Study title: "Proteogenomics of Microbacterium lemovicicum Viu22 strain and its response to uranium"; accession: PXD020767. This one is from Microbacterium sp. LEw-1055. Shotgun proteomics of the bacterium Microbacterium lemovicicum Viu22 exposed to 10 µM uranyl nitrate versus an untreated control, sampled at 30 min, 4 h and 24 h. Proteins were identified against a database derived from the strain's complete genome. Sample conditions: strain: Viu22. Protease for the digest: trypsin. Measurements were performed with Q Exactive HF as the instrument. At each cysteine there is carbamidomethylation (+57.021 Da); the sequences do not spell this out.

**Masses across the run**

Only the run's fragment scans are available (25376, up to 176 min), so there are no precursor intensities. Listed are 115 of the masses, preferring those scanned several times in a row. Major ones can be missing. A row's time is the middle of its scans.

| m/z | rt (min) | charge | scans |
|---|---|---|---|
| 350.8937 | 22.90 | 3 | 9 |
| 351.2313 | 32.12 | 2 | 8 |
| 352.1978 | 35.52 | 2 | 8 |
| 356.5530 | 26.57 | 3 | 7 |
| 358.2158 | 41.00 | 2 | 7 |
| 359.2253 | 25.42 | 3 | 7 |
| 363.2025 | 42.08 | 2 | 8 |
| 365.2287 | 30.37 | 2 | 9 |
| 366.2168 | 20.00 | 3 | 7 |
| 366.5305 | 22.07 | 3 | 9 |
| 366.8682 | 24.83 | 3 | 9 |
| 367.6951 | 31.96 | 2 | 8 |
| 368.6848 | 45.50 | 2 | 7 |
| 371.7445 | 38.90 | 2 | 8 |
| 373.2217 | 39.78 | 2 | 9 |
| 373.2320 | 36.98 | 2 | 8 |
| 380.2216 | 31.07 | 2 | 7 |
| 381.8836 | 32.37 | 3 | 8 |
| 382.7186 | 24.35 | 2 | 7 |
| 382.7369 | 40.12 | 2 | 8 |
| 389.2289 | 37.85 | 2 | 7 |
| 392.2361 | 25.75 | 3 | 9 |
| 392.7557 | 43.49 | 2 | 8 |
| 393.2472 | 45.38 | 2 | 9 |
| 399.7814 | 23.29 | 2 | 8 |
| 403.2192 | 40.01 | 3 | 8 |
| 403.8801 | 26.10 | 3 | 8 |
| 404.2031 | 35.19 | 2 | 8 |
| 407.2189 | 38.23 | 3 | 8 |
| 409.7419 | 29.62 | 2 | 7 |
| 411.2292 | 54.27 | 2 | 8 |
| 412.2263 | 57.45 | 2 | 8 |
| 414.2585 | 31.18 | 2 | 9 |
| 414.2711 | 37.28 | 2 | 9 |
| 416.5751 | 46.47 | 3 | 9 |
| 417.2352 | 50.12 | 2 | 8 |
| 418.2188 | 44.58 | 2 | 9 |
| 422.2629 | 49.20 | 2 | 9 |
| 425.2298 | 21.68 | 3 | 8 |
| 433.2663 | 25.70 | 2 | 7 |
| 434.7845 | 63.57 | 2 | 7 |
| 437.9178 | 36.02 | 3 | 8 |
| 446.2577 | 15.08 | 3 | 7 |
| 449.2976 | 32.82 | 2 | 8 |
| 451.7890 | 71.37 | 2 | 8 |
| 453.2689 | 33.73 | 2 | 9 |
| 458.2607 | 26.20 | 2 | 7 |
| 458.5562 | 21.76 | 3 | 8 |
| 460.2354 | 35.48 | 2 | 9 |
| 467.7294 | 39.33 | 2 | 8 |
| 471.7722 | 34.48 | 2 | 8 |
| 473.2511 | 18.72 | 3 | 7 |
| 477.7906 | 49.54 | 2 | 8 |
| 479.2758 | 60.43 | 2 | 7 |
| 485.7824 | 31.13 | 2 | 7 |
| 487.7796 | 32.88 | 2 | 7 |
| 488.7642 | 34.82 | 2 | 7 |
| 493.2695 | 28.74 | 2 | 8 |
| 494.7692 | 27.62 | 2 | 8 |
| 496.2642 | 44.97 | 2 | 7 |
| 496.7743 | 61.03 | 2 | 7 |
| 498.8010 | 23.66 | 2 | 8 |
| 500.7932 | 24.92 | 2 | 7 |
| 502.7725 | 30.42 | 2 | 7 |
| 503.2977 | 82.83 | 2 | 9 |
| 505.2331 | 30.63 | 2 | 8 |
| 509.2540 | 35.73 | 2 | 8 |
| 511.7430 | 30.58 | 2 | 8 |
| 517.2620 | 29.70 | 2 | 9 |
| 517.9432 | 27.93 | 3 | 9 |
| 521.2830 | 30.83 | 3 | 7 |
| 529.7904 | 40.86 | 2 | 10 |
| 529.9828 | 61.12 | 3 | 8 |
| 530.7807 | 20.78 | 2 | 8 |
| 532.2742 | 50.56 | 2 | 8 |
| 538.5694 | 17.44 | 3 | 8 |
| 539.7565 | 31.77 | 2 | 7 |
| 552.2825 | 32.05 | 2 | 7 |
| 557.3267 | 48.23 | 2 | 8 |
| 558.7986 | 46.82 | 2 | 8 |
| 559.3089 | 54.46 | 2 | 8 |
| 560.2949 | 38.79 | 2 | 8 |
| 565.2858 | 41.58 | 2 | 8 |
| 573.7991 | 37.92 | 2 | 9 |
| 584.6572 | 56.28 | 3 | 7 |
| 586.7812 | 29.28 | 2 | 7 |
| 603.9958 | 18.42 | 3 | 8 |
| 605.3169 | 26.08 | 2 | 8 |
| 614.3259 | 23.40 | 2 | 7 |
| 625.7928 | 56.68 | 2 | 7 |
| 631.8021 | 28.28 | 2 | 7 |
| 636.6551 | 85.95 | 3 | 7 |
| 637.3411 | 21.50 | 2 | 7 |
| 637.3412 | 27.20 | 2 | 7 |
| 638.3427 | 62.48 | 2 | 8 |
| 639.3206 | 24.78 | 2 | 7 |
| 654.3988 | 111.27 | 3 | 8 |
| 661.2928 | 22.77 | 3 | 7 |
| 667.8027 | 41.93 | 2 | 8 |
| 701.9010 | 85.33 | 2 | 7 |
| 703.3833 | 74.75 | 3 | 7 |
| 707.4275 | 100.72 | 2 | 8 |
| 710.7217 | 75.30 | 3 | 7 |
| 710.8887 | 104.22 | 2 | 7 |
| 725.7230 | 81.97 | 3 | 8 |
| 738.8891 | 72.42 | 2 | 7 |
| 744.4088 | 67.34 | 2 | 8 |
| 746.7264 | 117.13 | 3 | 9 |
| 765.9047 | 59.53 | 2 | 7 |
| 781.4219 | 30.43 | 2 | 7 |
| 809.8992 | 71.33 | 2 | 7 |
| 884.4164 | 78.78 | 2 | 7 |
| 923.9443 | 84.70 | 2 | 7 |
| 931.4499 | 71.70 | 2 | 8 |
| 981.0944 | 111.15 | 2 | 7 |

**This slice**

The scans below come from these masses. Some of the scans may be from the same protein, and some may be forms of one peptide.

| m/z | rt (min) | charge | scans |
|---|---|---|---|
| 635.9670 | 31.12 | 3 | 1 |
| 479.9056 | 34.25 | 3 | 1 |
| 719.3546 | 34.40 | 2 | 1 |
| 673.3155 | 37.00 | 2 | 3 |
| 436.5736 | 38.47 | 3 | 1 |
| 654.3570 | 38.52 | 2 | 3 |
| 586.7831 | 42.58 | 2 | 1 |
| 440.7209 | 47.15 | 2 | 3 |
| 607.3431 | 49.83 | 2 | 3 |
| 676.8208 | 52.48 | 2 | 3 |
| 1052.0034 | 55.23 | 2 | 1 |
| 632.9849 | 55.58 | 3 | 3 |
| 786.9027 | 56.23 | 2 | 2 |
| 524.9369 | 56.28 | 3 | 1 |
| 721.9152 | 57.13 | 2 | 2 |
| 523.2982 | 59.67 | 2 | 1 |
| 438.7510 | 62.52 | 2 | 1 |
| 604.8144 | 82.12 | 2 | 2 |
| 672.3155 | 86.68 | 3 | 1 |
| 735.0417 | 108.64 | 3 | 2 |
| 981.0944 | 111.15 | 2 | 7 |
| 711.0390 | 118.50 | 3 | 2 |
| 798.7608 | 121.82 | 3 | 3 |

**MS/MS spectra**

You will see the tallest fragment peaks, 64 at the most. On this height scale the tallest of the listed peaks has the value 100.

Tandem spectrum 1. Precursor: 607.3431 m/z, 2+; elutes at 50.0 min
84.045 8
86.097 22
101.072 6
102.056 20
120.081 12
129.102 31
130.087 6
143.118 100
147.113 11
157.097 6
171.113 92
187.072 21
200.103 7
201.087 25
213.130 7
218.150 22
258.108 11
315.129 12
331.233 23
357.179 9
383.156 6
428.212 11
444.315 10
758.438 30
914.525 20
Assignments:
147.113 y1
218.150 y2
331.233 y3
444.315 y4
758.438 y7
914.525 y9
171.113 b2
357.179 b4
129.102 y1-H2O
130.087 y1-NH3
143.118 a2
157.097 internal GV
187.072 internal EG
200.103 internal AQ
201.087 internal AE
258.108 internal AEG
315.129 internal DAQ
428.212 internal DAQI
84.045 immonium E-H2O
86.097 immonium L/I
101.072 immonium Q
102.056 immonium E
Candidates, best first: {"VAEGVDAQILAK": "99%"}

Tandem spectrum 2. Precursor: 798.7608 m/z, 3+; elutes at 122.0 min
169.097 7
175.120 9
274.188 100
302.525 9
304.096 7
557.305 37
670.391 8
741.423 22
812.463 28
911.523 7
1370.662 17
Assignments:
175.120 y1
274.188 y2
557.305 y5
670.391 y6
741.423 y7
812.463 y8
911.523 y9
304.096 b3
1370.662 b13
169.097 internal PA
Candidates, best first: {"GDMLGQLRPAMAELVAALPADVR": "90%"}

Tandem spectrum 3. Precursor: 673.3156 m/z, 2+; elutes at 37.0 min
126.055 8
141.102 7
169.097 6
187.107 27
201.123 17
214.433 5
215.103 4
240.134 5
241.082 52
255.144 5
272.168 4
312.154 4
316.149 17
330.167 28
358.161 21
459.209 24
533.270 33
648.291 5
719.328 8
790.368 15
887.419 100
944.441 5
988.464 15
Assignments:
272.168 y2
533.270 y5
648.291 y6
719.328 y7
790.368 y8
887.419 y9
988.464 y10
358.161 b3
459.209 b4
255.144 y2-NH3
241.082 b2-H2O
330.167 a3
141.102 internal PA-CO
169.097 internal PA
187.107 internal DV-CO
201.123 internal VT
215.103 internal DV
240.134 internal PAA
316.149 internal DVT
Candidates, best first: {"[Acetyl]-TDVTPAADSSSPR": "99%"}

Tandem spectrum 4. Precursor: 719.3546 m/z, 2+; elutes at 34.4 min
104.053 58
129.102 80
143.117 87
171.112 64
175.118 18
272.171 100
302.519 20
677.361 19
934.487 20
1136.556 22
Assignments:
175.118 y1
272.171 y2
677.361 y5
1136.556 y9
171.112 b2
143.117 a2
104.053 immonium M
Candidates, best first: {"AVMSDKEYIEPR": "99%"}

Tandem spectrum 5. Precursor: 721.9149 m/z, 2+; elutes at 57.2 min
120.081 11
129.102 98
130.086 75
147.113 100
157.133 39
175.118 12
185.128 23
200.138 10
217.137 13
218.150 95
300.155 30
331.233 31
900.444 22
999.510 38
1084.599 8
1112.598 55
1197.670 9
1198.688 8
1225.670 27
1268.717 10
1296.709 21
Assignments:
147.113 y1
218.150 y2
331.233 y3
185.128 b2
300.155 b3
900.444 b8
999.510 b9
1112.598 b10
1225.670 b11
1296.709 b12
129.102 y1-H2O
130.086 y1-NH3
200.138 y2-H2O
157.133 a2
1084.599 a10
1268.717 a12
Candidates, best first: {"LADLESRDVLLAK": "99%"}

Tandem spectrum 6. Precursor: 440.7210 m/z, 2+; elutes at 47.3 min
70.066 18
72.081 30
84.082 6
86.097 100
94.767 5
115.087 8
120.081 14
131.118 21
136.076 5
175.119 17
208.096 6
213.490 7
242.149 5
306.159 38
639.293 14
Assignments:
175.119 y1
306.159 y2
639.293 y5
242.149 b2
86.097 immonium L/I
120.081 immonium F
Candidates, best first: {"LQAFDMR": "50%"}

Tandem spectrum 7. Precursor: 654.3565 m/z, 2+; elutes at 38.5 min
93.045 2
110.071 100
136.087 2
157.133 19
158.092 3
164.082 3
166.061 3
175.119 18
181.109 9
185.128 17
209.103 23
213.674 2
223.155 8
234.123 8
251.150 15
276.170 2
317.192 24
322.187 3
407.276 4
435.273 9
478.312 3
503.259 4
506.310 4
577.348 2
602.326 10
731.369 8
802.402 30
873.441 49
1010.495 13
Assignments:
175.119 y1
317.192 y3
503.259 y5
602.326 y6
731.369 y7
802.402 y8
873.441 y9
1010.495 y10
185.128 b2
435.273 b4
506.310 b5
577.348 b6
158.092 y1-NH3
157.133 a2
407.276 a4
478.312 a5
181.109 internal HA-CO
209.103 internal HA
223.155 internal LH-CO
251.150 internal LH
322.187 internal LHA
110.071 immonium H
Candidates, best first: {"ALLHAAEVADAAR": "99%"}

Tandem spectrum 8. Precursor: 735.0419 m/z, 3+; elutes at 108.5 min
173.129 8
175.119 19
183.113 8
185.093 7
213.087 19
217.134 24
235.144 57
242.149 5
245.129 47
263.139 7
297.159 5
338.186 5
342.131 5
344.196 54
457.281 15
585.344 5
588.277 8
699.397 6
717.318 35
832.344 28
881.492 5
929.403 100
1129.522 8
Assignments:
175.119 y1
338.186 y2
588.277 y4
717.318 y5
832.344 y6
929.403 y7
1129.522 y9
263.139 b2
245.129 b2-H2O
235.144 a2
185.093 internal PD-CO
213.087 internal PD
242.149 internal IQ
342.131 internal PDE
344.196 internal VPF
457.281 internal PFVI
585.344 internal PFVIQ
Candidates, best first: {"YVPFVIQGGLSLPDESYYR": "90%"}

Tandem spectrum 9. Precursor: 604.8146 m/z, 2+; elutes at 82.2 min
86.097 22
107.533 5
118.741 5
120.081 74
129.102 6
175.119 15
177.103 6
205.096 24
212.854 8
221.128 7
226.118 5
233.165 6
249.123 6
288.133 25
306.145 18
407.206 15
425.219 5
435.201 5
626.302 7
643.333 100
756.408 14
Assignments:
175.119 y1
643.333 y5
205.096 b2
306.145 b3
626.302 y5-NH3
288.133 b3-H2O
435.201 b4-H2O
177.103 a2
221.128 internal TF-CO
226.118 internal PQ
249.123 internal TF
86.097 immonium L/I
120.081 immonium F
Candidates, best first: {"FGTFIPQGWR": "99%"}

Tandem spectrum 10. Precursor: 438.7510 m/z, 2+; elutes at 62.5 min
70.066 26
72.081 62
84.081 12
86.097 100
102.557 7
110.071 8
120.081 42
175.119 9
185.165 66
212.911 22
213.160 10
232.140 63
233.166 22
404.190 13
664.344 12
Assignments:
175.119 y1
232.140 y2
404.190 y4
664.344 y6
213.160 b2
185.165 a2
72.081 immonium V
86.097 immonium L/I
120.081 immonium F
Candidates, best first: {"VLFLGDGR": "85%", "VIFLGDGR": "10%"}
The I/L forms fit the peaks equally well.

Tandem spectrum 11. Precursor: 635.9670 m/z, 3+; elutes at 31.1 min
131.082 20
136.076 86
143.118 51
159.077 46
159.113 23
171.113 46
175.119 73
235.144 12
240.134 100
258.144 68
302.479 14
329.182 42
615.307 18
Assignments:
175.119 y1
615.307 y5
159.077 b2
258.144 b3
329.182 b4
240.134 b3-H2O
131.082 a2
143.118 internal VA-CO
171.113 internal VA
136.076 immonium Y
Candidates, best first: {"ASVAVYADQDRDAMHTR": "90%"}

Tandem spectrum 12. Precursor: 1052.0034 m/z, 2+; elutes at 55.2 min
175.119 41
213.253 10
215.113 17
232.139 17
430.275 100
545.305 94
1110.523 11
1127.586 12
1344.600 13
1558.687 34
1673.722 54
Assignments:
175.119 y1
232.139 y2
430.275 y4
545.305 y5
1127.586 y10
1344.600 b12
1558.687 b14
1673.722 b15
215.113 y2-NH3
Candidates, best first: {"ATYGEPVEEPRDVDDVVGR": "90%"}

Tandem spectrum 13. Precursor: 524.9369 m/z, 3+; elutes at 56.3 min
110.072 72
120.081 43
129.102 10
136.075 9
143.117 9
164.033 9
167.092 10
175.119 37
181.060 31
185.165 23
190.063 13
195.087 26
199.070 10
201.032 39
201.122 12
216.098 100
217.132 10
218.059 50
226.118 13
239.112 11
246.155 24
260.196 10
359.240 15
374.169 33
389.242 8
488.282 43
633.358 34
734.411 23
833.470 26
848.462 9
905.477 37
Assignments:
175.119 y1
246.155 y2
359.240 y3
488.282 y4
734.411 y6
848.462 y7
905.477 y8
218.059 b2
190.063 a2
167.092 internal HG-CO
195.087 internal HG
239.112 internal TH
110.072 immonium H
120.081 immonium F
Candidates, best first: {"GCVLTHGNFVELAR": "99%"}

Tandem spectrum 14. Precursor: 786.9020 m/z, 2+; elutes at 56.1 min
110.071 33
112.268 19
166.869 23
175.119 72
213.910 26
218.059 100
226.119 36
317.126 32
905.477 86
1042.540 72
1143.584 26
The same neutral mass as scan 13, at another charge and at about the same time. Recurring here: scan 13's b2, y1 and y8.
Assignments:
175.119 y1
905.477 y8
1042.540 y9
1143.584 y10
218.059 b2
317.126 b3
110.071 immonium H
Candidates, best first: {"GCVLTHGNFVELAR": "90%"}

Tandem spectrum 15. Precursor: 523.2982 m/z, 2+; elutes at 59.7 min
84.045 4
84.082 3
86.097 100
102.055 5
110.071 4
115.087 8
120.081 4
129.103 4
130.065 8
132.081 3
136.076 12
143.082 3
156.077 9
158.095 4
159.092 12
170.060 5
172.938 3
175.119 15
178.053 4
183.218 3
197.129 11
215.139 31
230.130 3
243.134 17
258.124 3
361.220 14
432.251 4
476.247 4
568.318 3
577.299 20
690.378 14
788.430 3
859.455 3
Assignments:
175.119 y1
361.220 y3
476.247 y4
577.299 y5
690.378 y6
243.134 b2
158.095 y1-NH3
102.055 a1
215.139 a2
84.045 immonium E-H2O
86.097 immonium L/I
Candidates, best first: {"ELLLTDSVR": "99%"}

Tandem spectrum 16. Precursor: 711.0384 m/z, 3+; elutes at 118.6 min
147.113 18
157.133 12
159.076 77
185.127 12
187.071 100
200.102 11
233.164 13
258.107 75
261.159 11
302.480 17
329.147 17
Assignments:
147.113 y1
187.071 b2
258.107 b3
329.147 b4
159.076 a2
157.133 internal AL-CO
185.127 internal AL
200.102 internal AQ
Candidates, best first: {"DAAALAQFDEILRDELNVK": "60%"}

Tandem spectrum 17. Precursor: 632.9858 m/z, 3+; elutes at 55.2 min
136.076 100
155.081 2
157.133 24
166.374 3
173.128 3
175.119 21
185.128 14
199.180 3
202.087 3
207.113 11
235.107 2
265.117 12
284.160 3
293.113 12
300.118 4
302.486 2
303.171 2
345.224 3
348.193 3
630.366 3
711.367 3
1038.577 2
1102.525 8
Assignments:
175.119 y1
345.224 y3
630.366 y5
185.128 b2
348.193 b3
1102.525 y10-NH3
157.133 a2
155.081 internal PG
207.113 internal AY-CO
235.107 internal AY
265.117 internal YE-CO
293.113 internal YE
136.076 immonium Y
Candidates, best first: {"LAYETSLPGYGDREVAR": "90%"}

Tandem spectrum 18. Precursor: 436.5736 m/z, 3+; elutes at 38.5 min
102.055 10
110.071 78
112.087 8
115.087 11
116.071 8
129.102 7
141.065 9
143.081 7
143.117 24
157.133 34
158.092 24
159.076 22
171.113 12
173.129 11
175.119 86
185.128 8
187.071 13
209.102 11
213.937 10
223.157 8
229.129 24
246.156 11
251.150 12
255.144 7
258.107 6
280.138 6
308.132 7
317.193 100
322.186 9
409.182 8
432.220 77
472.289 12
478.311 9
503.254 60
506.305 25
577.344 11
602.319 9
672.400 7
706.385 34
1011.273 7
Same neutral mass as scan 7, in a different charge state and at about the same time. The peaks in common include that scan's b2, b5, b6, y1, y3, y5 and y6.
Assignments:
175.119 y1
246.156 y2
317.193 y3
432.220 y4
503.254 y5
602.319 y6
185.128 b2
506.305 b5
577.344 b6
706.385 b7
158.092 y1-NH3
229.129 y2-NH3
157.133 a2
478.311 a5
115.087 internal AA-CO
143.081 internal AA
143.117 internal VA-CO
159.076 internal AD-CO
171.113 internal VA
187.071 internal AD
209.102 internal HA
251.150 internal LH
258.107 internal ADA
280.138 internal HAA
322.186 internal LHA
409.182 internal HAAE
102.055 immonium E
110.071 immonium H
112.087 immonium R-NH3
Candidates, best first: {"ALLHAAEVADAAR": "99%"}

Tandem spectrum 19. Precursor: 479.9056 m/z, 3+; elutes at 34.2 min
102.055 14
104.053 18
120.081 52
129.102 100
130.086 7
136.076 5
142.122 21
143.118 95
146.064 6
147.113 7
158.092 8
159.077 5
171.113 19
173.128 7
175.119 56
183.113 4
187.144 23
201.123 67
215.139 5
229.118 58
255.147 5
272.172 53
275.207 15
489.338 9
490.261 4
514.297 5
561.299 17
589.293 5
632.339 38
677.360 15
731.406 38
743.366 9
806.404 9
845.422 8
The same neutral mass as scan 4, at another charge and at about the same time. Shared peaks include scan 4's b2, y1, y2 and y5.
Assignments:
175.119 y1
272.172 y2
514.297 y4
677.360 y5
806.404 y6
171.113 b2
158.092 y1-NH3
255.147 y2-NH3
143.118 a2
102.055 immonium E
104.053 immonium M
136.076 immonium Y
Candidates, best first: {"AVMSDKEYIEPR": "99%"}

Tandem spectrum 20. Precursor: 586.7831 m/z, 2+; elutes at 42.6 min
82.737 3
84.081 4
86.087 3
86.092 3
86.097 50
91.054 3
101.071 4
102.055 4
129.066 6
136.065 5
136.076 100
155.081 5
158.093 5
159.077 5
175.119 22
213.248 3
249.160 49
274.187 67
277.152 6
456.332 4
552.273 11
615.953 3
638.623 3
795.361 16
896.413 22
Assignments:
175.119 y1
274.187 y2
552.273 y4
795.361 y7
896.413 y8
277.152 b2
158.093 y1-NH3
249.160 a2
101.071 internal GA-CO
129.066 internal GA
159.077 internal TG
86.097 immonium L/I
136.076 immonium Y
Candidates, best first: {"LYTGADYDVR": "99%"}

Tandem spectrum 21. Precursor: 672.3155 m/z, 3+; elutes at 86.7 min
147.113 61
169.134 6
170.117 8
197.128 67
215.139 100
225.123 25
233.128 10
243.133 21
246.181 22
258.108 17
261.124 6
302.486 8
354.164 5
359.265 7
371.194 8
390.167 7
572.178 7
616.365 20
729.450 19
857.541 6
Assignments: no assignments
Candidates, best first: no reliable match

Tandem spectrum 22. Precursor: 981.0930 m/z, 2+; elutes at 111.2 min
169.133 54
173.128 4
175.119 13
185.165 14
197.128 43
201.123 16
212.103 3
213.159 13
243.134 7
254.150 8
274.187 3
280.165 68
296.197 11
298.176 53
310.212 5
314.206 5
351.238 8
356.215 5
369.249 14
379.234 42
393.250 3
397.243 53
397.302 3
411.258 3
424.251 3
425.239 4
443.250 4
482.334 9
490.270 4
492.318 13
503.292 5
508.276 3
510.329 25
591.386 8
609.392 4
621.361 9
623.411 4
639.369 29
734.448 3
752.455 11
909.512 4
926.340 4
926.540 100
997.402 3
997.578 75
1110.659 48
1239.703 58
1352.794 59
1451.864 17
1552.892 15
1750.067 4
Assignments:
175.119 y1
274.187 y2
503.292 y4
926.540 y8
997.578 y9
1110.659 y10
1239.703 y11
1352.794 y12
1451.864 y13
1552.892 y14
213.159 b2
310.212 b3
510.329 b5
609.392 b6
909.512 y8-NH3
492.318 b5-H2O
591.386 b6-H2O
185.165 a2
482.334 a5
169.133 internal VP-CO
173.128 internal VT-CO
197.128 internal VP
201.123 internal VT
212.103 internal PN
243.134 internal IE
280.165 internal PVT-H2O
296.197 internal VPV
298.176 internal PVT
314.206 internal TVI
356.215 internal IEI
397.243 internal VPVT
424.251 internal PNLV
443.250 internal TVIE
639.369 internal PVTVIE
Candidates, best first: {"LVPVTVIEIAPNLVTQVR": "99%"}

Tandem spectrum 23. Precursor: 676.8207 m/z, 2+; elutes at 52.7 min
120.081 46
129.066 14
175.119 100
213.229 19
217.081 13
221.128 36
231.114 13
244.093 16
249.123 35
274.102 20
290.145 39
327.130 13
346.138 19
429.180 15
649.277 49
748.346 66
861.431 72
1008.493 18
Assignments:
175.119 y1
290.145 y2
649.277 y5
748.346 y6
861.431 y7
1008.493 y8
129.066 b2
244.093 b3
327.130 b4-H2O
217.081 internal DT
221.128 internal TF-CO
231.114 internal TF-H2O
249.123 internal TF
274.102 internal GDT
120.081 immonium F
Candidates, best first: {"AGDTFIVTEEDR": "75%", "AGDTFLVTEEDR": "20%"}
The I/L forms fit the peaks equally well.

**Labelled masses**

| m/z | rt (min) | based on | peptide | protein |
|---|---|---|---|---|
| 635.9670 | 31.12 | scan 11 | ASVAVYADQDRDAMHTR | - |
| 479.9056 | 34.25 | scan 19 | AVMSDKEYIEPR | - |
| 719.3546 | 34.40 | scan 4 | AVMSDKEYIEPR | - |
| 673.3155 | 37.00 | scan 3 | [Acetyl]-TDVTPAADSSSPR | - |
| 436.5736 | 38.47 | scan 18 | ALLHAAEVADAAR | Dihydrolipoyl dehydrogenase (A0A147EU41) |
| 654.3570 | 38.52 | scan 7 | ALLHAAEVADAAR | Dihydrolipoyl dehydrogenase (A0A147EU41) |
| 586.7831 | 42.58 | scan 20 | LYTGADYDVR | - |
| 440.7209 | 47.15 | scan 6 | LQAFDMR (only a guess) | a variant or close relative of D-3-phosphoglycerate dehydrogenase (A0A147EN94), if the peptide is right |
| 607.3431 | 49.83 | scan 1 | VAEGVDAQILAK | - |
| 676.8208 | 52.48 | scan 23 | AGDTFIVTEEDR (I or L uncertain) | - |
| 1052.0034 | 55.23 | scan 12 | ATYGEPVEEPRDVDDVVGR | - |
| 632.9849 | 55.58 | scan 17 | LAYETSLPGYGDREVAR | - |
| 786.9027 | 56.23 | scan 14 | GCVLTHGNFVELAR | - |
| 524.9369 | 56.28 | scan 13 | GCVLTHGNFVELAR | - |
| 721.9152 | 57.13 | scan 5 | LADLESRDVLLAK | - |
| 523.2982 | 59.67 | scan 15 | ELLLTDSVR | - |
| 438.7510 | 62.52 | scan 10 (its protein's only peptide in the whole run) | VLFLGDGR | ABC transporter ATP-binding protein (A0A4Y3QIJ0) (rests on one peptide) |
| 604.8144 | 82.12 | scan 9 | FGTFIPQGWR | - |
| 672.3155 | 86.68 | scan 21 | unknown | - |
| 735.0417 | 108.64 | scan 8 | YVPFVIQGGLSLPDESYYR | - |
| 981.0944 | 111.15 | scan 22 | LVPVTVIEIAPNLVTQVR | - |
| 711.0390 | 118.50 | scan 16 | DAAALAQFDEILRDELNVK (uncertain) | - |
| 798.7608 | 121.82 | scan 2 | GDMLGQLRPAMAELVAALPADVR | - |